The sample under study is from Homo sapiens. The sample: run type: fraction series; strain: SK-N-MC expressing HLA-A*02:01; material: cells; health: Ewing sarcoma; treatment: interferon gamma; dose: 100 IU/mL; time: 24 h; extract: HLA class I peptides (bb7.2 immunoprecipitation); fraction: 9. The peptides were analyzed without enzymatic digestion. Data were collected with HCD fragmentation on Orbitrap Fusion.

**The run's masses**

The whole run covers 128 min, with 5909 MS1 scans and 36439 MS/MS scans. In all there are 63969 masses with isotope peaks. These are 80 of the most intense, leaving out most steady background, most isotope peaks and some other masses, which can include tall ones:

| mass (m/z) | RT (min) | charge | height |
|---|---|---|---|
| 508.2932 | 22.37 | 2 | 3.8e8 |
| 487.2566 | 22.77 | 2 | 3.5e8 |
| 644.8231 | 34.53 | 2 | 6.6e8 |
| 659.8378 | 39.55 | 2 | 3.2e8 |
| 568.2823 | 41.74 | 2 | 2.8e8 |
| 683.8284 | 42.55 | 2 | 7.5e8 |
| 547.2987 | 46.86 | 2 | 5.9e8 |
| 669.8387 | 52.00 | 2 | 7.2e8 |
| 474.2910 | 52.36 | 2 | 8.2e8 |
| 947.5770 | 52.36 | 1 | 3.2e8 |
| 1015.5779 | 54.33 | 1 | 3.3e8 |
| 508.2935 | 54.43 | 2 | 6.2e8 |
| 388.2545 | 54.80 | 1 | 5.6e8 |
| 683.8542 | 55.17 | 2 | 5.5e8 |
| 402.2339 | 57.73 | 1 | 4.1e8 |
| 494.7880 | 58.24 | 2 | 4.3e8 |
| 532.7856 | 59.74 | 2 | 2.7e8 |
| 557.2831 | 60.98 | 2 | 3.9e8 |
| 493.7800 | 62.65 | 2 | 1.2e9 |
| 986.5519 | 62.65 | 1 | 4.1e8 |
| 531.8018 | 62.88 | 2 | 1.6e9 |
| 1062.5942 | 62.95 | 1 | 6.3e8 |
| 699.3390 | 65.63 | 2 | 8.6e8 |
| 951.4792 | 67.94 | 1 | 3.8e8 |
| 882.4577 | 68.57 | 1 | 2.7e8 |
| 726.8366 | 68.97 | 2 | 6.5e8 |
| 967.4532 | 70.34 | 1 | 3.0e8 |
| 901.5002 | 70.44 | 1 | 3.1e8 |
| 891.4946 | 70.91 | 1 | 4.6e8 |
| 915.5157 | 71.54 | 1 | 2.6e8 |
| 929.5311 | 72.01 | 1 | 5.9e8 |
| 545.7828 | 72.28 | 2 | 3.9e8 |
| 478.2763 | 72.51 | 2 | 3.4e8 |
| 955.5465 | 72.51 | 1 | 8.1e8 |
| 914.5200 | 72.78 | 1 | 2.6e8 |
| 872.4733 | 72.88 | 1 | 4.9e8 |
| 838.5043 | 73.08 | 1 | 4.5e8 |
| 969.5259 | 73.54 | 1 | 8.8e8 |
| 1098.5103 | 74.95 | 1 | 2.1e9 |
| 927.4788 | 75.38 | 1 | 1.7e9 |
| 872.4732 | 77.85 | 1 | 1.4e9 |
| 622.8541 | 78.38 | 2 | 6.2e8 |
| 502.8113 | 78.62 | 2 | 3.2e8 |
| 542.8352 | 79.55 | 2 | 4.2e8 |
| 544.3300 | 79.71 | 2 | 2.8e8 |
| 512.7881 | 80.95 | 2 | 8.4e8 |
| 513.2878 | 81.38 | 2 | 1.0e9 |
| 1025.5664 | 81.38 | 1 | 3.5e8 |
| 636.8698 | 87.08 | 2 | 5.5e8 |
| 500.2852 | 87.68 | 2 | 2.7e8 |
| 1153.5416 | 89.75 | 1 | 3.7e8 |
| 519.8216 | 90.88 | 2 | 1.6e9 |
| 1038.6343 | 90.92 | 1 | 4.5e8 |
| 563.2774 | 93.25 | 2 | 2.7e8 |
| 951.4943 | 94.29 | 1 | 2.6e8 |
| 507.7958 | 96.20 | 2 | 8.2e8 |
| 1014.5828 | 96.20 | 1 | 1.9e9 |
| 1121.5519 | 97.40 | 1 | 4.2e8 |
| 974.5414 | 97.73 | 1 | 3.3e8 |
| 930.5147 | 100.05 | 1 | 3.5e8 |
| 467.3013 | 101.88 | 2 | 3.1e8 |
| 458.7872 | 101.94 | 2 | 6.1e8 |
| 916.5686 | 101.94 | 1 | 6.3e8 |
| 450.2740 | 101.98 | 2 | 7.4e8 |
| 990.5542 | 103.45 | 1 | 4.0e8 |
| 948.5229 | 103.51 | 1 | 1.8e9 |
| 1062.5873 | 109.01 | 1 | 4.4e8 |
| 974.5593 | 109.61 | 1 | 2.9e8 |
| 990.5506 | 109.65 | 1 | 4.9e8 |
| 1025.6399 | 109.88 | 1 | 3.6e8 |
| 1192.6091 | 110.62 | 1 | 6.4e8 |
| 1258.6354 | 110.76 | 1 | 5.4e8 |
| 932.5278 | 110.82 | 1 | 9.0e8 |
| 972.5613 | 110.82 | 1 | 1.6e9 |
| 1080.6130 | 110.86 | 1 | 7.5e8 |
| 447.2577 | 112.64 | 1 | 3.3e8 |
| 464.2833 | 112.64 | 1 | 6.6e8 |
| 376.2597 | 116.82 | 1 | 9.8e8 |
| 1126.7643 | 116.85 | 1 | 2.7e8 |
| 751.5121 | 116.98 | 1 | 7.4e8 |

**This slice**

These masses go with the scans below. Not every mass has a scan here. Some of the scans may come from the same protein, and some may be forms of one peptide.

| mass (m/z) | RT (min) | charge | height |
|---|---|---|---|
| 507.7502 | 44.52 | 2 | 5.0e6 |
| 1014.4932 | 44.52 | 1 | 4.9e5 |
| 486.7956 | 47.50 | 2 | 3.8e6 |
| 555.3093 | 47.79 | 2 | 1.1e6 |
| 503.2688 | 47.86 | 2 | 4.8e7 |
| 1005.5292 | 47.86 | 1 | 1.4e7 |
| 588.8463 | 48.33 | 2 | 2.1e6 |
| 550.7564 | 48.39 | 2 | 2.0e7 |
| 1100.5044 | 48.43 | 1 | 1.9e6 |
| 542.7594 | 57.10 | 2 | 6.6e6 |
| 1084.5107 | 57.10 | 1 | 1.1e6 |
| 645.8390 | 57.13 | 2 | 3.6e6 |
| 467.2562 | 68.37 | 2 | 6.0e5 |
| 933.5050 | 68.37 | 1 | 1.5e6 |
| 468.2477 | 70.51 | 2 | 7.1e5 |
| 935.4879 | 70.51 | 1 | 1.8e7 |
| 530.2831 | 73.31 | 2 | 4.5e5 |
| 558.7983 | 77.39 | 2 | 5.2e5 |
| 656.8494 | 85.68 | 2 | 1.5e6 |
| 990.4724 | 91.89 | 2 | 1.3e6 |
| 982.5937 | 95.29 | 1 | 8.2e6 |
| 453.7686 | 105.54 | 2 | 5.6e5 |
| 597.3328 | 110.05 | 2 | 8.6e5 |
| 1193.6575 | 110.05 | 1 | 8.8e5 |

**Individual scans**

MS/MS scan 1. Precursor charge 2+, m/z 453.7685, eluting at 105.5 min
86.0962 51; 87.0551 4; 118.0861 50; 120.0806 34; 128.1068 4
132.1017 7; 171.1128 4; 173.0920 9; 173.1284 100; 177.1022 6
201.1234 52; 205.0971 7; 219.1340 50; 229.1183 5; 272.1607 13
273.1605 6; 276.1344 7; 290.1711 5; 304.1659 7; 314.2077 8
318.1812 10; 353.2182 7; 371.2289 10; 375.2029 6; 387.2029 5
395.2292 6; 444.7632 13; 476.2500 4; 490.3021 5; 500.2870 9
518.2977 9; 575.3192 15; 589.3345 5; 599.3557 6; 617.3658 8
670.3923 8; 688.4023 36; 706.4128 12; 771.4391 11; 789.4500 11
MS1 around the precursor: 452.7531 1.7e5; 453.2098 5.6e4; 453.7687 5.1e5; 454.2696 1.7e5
Matched peaks: a2 173.1284, b2 201.1234, imm. L/I 86.0962, y2 219.1340, y1 118.0861, b7 688.4023, imm. F 120.0806, y6-H2O 575.3192, y3-H2O 272.1607, precursor-H2O 2+ 444.7632, y7 706.4128, b8-H2O 771.4391, b8 789.4500, b4 371.2289, LGF internal 318.1812, b5 518.2977, AT internal 173.0920, b5-H2O 500.2870, b7-H2O 670.3923, b6 617.3658, b3 314.2077, GF internal 205.0971, b4-H2O 353.2182, GFV internal 304.1659, b6-H2O 599.3557, GF-CO internal 177.1022, GFVA internal 375.2029, y3 290.1711, a5 490.3021, LG internal 171.1128
ID: SLLGFVATV (99%)

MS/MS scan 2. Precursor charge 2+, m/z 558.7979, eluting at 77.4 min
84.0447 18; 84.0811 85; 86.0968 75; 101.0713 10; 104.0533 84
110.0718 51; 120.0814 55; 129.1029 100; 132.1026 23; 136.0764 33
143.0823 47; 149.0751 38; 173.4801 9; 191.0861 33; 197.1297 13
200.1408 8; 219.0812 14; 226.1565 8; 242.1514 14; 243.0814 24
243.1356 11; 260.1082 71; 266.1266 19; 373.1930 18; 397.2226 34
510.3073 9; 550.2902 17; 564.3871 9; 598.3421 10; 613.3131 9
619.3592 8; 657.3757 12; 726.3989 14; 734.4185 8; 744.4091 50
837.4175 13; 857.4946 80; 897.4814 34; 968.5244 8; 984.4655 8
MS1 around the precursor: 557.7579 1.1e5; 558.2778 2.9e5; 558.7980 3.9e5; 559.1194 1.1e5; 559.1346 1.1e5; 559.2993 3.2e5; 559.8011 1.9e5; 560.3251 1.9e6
Matched peaks: imm. M 104.0533, y7 857.4946, imm. L/I 86.0968, b2 260.1082, imm. F 120.0814, imm. H 110.0718, y6 744.4091, y3 397.2226, b2-NH3 243.0814, y1 132.1026, HQ internal 266.1266, imm. Q-NH3 84.0447, b3 373.1930, precursor-NH3 2+ 550.2902, y6-H2O 726.3989, y2-H2O 242.1514, y5 657.3757, y2-NH3 243.1356, imm. Q 101.0713, y4 510.3073, y8-NH3 968.5244
ID: MQISFIHQL (99%)
Likely co-fragmented peptide: SMYDKVLM(+15.99)L, 2+, precursor 558.28. Ions: b2 219.0812, y6 734.4185, b7 837.4175, y7 897.4814, b8 984.4655

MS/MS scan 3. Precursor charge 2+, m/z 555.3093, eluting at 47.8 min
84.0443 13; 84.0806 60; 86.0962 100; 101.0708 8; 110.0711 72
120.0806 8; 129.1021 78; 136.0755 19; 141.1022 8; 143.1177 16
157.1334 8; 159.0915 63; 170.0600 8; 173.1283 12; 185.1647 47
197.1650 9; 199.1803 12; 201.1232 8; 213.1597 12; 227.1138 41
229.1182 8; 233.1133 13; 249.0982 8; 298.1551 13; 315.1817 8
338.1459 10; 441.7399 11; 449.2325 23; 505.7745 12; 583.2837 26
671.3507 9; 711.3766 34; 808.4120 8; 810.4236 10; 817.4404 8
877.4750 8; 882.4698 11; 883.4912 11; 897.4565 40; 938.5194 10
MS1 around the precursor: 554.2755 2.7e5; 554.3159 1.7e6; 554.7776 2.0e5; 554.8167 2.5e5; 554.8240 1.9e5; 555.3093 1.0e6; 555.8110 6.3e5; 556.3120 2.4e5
Matched peaks: imm. L/I 86.0962, imm. H 110.0711, imm. W 159.0915, imm. K-NH3 84.0806, a2 185.1647, y2 227.1138, y7 897.4565, y6 711.3766, y5 583.2837, y7 2+ 449.2325, imm. Q-NH3 84.0443, b2 213.1597, y8 2+ 505.7745, y3-NH3 338.1459, DI-CO internal 201.1232, imm. Q 101.0708, DI internal 229.1182, WK internal 315.1817
ID: VLWKDIQHA (99%)

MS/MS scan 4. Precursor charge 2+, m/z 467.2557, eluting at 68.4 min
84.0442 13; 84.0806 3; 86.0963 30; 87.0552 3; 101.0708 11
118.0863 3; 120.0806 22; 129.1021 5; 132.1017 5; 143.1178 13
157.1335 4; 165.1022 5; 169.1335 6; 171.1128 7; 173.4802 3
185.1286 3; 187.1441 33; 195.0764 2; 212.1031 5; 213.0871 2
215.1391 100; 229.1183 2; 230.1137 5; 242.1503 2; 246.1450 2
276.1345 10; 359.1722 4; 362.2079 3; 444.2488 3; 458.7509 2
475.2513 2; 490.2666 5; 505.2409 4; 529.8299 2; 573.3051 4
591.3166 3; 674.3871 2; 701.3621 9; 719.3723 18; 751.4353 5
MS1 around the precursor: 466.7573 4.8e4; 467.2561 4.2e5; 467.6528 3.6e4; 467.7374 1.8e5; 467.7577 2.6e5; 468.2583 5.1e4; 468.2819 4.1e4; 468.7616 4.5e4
Matched peaks: b2 215.1391, a2 187.1441, imm. L/I 86.0963, imm. F 120.0806, b6 719.3723, imm. Q-NH3 84.0442, imm. Q 101.0708, FQ internal 276.1345, b6-H2O 701.3621, QT-H2O internal 212.1031, QT internal 230.1137, b4 490.2666, FQTQ internal 505.2409, b5-H2O 573.3051, b5 591.3166, y1 118.0863, y4 444.2488, b3 362.2079
ID: TLFQTQPV (99%)

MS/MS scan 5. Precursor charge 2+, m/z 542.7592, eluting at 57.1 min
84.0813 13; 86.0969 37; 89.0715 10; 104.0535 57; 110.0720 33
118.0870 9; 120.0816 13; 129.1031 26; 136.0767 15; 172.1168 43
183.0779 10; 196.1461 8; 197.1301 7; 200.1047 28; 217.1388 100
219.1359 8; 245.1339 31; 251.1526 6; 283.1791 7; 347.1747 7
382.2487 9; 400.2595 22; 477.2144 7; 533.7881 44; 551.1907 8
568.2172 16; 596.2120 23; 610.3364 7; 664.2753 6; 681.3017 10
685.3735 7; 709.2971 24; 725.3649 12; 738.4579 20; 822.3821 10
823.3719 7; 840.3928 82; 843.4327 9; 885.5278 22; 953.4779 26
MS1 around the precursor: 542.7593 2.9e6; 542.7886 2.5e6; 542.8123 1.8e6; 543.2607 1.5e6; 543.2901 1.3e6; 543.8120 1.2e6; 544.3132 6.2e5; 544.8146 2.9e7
Matched peaks: a2 217.1388, y7 840.3928, imm. M 104.0535, imm. L/I 86.0969, imm. H 110.0720, b2 245.1339, y8 953.4779, y6 725.3649, y7-H2O 822.3821, y3 382.2487, b8 2+ 477.2144, y7-NH3 823.3719, y5 610.3364, HL internal 251.1526
ID: MLDDNNHLI (99%)

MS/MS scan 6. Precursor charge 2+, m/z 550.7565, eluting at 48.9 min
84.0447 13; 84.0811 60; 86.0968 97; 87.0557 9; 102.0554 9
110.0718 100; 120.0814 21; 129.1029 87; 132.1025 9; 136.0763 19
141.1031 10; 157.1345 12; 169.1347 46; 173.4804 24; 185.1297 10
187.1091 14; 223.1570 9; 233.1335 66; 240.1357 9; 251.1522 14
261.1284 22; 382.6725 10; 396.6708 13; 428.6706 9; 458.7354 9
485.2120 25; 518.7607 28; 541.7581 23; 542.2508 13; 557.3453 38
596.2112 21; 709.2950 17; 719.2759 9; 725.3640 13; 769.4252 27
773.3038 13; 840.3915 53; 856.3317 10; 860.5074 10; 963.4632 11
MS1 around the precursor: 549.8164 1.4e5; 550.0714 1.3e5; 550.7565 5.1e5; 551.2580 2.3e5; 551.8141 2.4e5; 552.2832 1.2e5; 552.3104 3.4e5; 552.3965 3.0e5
Compared with scan 5, the neutral mass is about 15.99 Da heavier. The peaks in common include that scan's y6 and y7. Shifted by that mass, divided by the ion's charge: scan 5's b2 to 261.1284, b8 2+ to 485.2120.
Matched peaks: imm. H 110.0718, imm. L/I 86.0968, a2 233.1335, y7 840.3915, precursor-CH4SO 2+ 518.7607, b8 2+ 485.2120, precursor-H2O 2+ 541.7581, b2 261.1284, HL internal 251.1522, y6 725.3640, precursor-NH3 2+ 542.2508, b7 856.3317, b7 2+ 428.6706, y1 132.1025, y4-NH3 2+ 240.1357, imm. N 87.0557, HL-CO internal 223.1570, b6 719.2759
ID: M(+15.99)LDDNNHLI (99%)

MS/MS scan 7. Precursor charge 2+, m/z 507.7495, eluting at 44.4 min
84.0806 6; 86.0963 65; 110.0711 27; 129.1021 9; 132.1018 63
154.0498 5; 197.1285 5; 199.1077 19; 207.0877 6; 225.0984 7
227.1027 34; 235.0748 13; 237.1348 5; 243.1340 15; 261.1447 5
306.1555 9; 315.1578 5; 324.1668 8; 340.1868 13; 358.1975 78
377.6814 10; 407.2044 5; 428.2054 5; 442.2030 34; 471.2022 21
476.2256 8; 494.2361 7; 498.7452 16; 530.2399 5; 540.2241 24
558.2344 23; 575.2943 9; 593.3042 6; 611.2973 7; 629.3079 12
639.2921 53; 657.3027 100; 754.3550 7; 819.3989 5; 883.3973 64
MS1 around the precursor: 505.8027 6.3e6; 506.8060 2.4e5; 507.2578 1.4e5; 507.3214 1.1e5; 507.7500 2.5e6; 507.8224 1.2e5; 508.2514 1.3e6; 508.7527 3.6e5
Matched peaks: b6 657.3027, y3 358.1975, imm. L/I 86.0963, b8 883.3973, y1 132.1018, b6-H2O 639.2921, b4-H2O 2+ 227.1027, b8 2+ 442.2030, imm. H 110.0711, b5-H2O 540.2241, b5 558.2344, b4 471.2022, precursor-H2O 2+ 498.7452, y2-H2O 243.1340, b2 235.0748, y3-H2O 340.1868, a6 629.3079, b7 2+ 377.6814, VHS-H2O internal 306.1555, VHS internal 324.1668, b7 754.3550, b5-CH4SO 494.2361, HS internal 225.0984, b6-CH4SO 593.3042, HS-H2O internal 207.0877, y2 261.1447, b4-CH4SO 407.2044, VH internal 237.1348, a5 530.2399, b8-CH4SO 819.3989, VP internal 197.1285
ID: SM(+15.99)VHSVPEL (99%)

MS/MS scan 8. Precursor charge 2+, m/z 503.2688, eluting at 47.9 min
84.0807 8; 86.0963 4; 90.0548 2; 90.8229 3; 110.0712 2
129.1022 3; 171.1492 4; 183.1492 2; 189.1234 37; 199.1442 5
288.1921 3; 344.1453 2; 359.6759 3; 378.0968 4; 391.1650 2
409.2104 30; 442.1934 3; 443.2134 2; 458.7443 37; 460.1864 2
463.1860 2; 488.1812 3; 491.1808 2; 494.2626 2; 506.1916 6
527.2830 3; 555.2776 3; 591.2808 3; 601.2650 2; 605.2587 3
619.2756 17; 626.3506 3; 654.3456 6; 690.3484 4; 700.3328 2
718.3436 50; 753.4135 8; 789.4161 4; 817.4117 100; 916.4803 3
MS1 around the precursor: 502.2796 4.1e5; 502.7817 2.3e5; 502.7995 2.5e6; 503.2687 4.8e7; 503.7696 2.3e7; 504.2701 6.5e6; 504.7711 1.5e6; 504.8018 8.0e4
Matched peaks: b7 817.4117, b6 718.3436, b8 2+ 458.7443, y2 189.1234, b7 2+ 409.2104, b5 619.2756, b7-CH4SO 753.4135, imm. K-NH3 84.0807, b6-CH4SO 654.3456, b4 506.1916, VV internal 199.1442, VV-CO internal 171.1492, imm. L/I 86.0963, a6 690.3484, a7 789.4161, M(+15.99)DD internal 378.0968, b5-CH4SO 555.2776, y3 288.1921, b4-CH4SO 442.1934, a5 591.2808, b4-H2O 488.1812, b6 2+ 359.6759, b8 916.4803, M(+15.99)DDI internal 491.1808, b3 391.1650, DDI internal 344.1453, y1 90.0548, DDIV internal 443.2134, b6-H2O 700.3328, precursor-H2O 2+ 494.2626, b5-H2O 601.2650
ID: KM(+15.99)DDIVVVA (99%)

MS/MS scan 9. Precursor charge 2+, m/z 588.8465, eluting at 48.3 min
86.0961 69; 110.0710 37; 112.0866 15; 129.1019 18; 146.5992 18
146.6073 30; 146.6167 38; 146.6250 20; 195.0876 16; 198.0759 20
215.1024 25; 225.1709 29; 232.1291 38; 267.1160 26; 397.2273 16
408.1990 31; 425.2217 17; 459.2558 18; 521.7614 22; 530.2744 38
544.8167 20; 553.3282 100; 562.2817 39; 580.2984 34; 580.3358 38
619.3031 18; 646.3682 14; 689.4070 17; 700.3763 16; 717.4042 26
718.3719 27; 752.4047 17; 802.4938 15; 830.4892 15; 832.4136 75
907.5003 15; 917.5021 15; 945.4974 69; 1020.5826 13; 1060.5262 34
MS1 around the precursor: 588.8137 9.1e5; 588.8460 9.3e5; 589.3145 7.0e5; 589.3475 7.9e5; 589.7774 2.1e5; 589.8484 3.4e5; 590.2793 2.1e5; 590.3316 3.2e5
Matched peaks: imm. L/I 86.0961, precursor-NH3 2+ 580.3358, b6 717.4042, a6 689.4070, b6-NH3 700.3763, y8 907.5003, imm. R-NH3 112.0866, a7 802.4938, b7 830.4892, b5 646.3682, y9 1020.5826
ID: RLFQTAITRA (99%)

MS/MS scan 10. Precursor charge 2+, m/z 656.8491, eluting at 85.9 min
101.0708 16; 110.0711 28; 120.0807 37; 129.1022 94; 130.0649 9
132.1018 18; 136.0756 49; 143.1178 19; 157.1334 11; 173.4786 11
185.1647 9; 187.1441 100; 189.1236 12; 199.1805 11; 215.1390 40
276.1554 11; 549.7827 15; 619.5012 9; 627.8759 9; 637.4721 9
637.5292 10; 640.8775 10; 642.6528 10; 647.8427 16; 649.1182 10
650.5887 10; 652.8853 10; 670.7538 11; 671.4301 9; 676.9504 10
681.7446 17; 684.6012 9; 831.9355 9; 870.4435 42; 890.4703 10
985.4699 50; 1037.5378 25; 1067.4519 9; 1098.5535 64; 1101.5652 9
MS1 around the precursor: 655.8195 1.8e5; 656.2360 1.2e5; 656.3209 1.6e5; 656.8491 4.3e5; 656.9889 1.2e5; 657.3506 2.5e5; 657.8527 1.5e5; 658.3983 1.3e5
Matched peaks: a2 187.1441, y9 1098.5535, y8 985.4699, imm. Y 136.0756, y7 870.4435, b2 215.1390, imm. F 120.0807, b8 1037.5378, y1 132.1018, imm. Q 101.0708, precursor-H2O 2+ 647.8427, y9 2+ 549.7827, y2 189.1236, y3 276.1554, b7 890.4703
ID: TLLDQRYFSGL (99%)

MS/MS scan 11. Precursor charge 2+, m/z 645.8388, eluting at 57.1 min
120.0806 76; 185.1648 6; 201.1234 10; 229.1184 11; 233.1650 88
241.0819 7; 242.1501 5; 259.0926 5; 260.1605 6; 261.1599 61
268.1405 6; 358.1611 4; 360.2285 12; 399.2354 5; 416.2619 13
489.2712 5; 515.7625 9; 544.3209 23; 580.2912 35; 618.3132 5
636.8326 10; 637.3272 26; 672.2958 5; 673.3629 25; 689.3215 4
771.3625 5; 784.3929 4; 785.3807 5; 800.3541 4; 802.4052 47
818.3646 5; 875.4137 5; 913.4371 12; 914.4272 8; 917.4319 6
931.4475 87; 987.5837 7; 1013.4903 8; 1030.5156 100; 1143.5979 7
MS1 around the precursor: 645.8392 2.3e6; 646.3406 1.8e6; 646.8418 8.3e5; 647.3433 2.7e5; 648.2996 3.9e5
Matched peaks: y8 1030.5156, a2 233.1650, y7 931.4475, imm. F 120.0806, b2 261.1599, y6 802.4052, b9 2+ 580.2912, precursor-NH3 2+ 637.3272, y5 673.3629, y4 544.3209, y3 416.2619, y7-H2O 913.4371, b3 360.2285, VE internal 229.1184, precursor-H2O 2+ 636.8326, VE-CO internal 201.1234, y8 2+ 515.7625, y7-NH3 914.4272, y9 1143.5979, EE-H2O internal 241.0819, y2 260.1605, b4 489.2712, b5 618.3132, b7 875.4137, y6-NH3 785.3807, y3-NH3 399.2354, EE internal 259.0926, y2-H2O 242.1501, VEE internal 358.1611, y6-H2O 784.3929
ID: FLVEEEQRQL (99%)

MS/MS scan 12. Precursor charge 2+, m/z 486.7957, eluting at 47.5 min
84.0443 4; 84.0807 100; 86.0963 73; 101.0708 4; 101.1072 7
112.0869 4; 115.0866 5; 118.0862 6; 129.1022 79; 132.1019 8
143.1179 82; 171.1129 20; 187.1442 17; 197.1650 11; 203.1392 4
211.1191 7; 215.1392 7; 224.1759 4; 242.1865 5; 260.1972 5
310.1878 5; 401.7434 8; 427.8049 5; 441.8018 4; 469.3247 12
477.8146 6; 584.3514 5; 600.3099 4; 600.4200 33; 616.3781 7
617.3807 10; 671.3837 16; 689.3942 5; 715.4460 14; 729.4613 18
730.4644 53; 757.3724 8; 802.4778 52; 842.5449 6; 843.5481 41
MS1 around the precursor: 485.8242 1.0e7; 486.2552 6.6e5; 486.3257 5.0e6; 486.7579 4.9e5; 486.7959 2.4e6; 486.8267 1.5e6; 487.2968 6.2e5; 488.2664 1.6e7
Matched peaks: imm. K-NH3 84.0807, a2 143.1179, imm. L/I 86.0963, y7 802.4778, y5 600.4200, b2 171.1129, y6 715.4460, ARLK internal 469.3247, y7 2+ 401.7434, y1 132.1019, imm. K 101.1072, y2-H2O 242.1865, y2 260.1972, imm. R-NH3 112.0869, b6 600.3099
ID: GLSDARLKL (99%)

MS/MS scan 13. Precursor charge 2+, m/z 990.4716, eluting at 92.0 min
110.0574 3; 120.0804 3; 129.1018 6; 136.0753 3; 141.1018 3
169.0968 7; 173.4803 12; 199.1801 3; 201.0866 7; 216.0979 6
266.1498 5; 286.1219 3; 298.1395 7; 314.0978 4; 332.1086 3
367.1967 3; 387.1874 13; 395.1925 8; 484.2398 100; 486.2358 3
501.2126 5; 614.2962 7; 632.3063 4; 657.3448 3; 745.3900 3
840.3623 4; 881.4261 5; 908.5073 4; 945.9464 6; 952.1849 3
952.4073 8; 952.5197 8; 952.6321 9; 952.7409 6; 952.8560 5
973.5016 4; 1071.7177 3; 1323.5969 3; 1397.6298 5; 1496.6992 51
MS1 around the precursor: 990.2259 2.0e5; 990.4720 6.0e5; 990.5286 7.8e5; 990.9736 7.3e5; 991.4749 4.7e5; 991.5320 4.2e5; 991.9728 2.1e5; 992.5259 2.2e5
Matched peaks: none
ID: no peptide assigned

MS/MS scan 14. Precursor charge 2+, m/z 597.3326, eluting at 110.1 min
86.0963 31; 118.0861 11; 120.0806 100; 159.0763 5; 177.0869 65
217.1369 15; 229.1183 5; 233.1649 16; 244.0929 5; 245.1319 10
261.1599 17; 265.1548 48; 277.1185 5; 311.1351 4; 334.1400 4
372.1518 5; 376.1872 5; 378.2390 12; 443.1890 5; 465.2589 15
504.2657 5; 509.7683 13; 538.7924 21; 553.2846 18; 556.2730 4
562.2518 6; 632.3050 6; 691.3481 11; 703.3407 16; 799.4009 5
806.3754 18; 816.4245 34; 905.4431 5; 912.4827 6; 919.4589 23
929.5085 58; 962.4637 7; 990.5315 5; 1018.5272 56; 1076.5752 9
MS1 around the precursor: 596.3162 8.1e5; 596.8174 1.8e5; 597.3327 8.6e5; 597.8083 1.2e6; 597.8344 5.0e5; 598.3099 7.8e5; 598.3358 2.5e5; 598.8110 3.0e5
Matched peaks: imm. F 120.0806, b8 929.5085, y2 265.1548, b7 816.4245, imm. L/I 86.0963, b2 261.1599, b6 703.3407, a2 233.1649, y3 378.2390, y1 118.0861, b9 1076.5752, b5 632.3050, b8-NH3 912.4827, DQQA internal 443.1890, b7-NH3 799.4009, DQQ internal 372.1518, DQ internal 244.0929, LD internal 229.1183, b3 376.1872
ID: FLDQQAILFV (99%)
Likely co-fragmented peptide: MLFEGLDLVSA, 2+, precursor 597.81. Ions: y2 177.0869, b2 245.1319, y5 504.2657, b6 691.3481, b7 806.3754, b8 919.4589, b9 1018.5272

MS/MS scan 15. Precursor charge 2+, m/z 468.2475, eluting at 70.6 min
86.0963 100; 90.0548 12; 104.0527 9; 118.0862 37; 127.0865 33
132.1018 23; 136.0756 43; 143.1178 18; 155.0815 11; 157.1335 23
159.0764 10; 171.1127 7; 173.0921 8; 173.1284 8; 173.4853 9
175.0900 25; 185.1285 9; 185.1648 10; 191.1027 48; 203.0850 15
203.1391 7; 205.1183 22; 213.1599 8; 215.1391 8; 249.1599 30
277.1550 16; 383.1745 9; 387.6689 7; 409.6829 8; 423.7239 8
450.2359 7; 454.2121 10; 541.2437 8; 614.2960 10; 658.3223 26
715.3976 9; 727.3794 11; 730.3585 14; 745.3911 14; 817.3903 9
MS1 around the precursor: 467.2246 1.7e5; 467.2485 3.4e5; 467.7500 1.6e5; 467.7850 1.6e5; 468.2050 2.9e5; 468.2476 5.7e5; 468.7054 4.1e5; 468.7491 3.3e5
Matched peaks: imm. L/I 86.0963, y2 191.1027, a2 175.0900, b2 203.0850, b8 745.3911, y1 90.0548, b8-H2O 727.3794, b7-H2O 614.2960, imm. M 104.0527, y8-H2O 715.3976, y2-H2O 173.0921
ID: AMSAGTLLTA (90%)

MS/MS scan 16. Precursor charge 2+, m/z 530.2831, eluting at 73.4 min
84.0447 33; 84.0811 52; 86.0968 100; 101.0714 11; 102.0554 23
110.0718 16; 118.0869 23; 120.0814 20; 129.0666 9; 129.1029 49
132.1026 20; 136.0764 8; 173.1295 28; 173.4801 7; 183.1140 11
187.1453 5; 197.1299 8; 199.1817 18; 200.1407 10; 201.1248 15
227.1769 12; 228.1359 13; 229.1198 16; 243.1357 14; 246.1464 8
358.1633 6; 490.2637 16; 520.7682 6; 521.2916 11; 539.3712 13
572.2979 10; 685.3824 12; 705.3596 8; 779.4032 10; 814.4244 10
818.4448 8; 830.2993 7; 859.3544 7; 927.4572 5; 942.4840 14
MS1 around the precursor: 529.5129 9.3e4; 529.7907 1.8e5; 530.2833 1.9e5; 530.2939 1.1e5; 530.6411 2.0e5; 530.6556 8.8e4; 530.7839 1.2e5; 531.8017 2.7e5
Matched peaks: imm. L/I 86.0968, imm. E-H2O 84.0447, a2 173.1295, imm. E 102.0554, y1 132.1026, y2-NH3 229.1198, b2 201.1248, y2-H2O 228.1359, b6 685.3824, b2-H2O 183.1140, b5 572.2979, b7 814.4244, y2 246.1464, y3-NH3 358.1633
ID: TVEEIIENL (95%)

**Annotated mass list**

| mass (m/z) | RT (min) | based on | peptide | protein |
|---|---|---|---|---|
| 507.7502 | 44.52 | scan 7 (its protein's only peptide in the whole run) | SM(+15.99)VHSVPEL | CTDP1 (rests on one peptide) |
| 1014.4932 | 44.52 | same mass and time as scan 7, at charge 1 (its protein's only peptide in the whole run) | SM(+15.99)VHSVPEL | CTDP1 (rests on one peptide) |
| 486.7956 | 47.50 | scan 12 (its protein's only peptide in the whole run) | GLSDARLKL | POLDIP3 (rests on one peptide) |
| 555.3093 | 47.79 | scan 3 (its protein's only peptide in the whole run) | VLWKDIQHA | PHF19 (rests on one peptide) |
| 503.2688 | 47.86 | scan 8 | KM(+15.99)DDIVVVA | BORCS5 |
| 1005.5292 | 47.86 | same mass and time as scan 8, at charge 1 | KM(+15.99)DDIVVVA | BORCS5 |
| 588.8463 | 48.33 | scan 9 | RLFQTAITRA | MRPS2 |
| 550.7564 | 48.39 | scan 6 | M(+15.99)LDDNNHLI | SS18 |
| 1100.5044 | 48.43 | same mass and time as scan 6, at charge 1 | M(+15.99)LDDNNHLI | SS18 |
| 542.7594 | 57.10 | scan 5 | MLDDNNHLI | SS18 |
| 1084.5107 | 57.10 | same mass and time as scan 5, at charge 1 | MLDDNNHLI | SS18 |
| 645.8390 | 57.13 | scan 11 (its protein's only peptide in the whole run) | FLVEEEQRQL | TRIM21 (rests on one peptide) |
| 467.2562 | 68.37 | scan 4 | TLFQTQPV | AHSG of Bos taurus, a contaminant |
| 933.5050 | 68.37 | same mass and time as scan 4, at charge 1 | TLFQTQPV | AHSG of Bos taurus, a contaminant |
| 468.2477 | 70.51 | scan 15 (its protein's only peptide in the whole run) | AMSAGTLLTA | FAM168B (rests on one peptide) |
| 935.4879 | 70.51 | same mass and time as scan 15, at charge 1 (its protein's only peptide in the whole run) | AMSAGTLLTA | FAM168B (rests on one peptide) |
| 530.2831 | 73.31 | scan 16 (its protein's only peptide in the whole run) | TVEEIIENL | HIBCH (rests on one peptide) |
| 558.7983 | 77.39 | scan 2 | MQISFIHQL | MED14 |
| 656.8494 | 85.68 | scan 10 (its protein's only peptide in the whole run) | TLLDQRYFSGL | NEIL2 (rests on one peptide) |
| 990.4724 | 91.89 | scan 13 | not assigned | - |
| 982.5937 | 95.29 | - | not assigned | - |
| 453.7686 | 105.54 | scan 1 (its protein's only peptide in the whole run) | SLLGFVATV | DPAGT1 (rests on one peptide) |
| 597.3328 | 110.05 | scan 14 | FLDQQAILFV | MED14 |
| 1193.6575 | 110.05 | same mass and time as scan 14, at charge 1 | FLDQQAILFV | MED14 |

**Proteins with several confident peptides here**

- Scans 2 and 14: 2 peptides of Mediator of RNA polymerase II transcription subunit 14 (MED14, O60244). These scans cover residues 121-130 and 269-277 of its 1454 residues.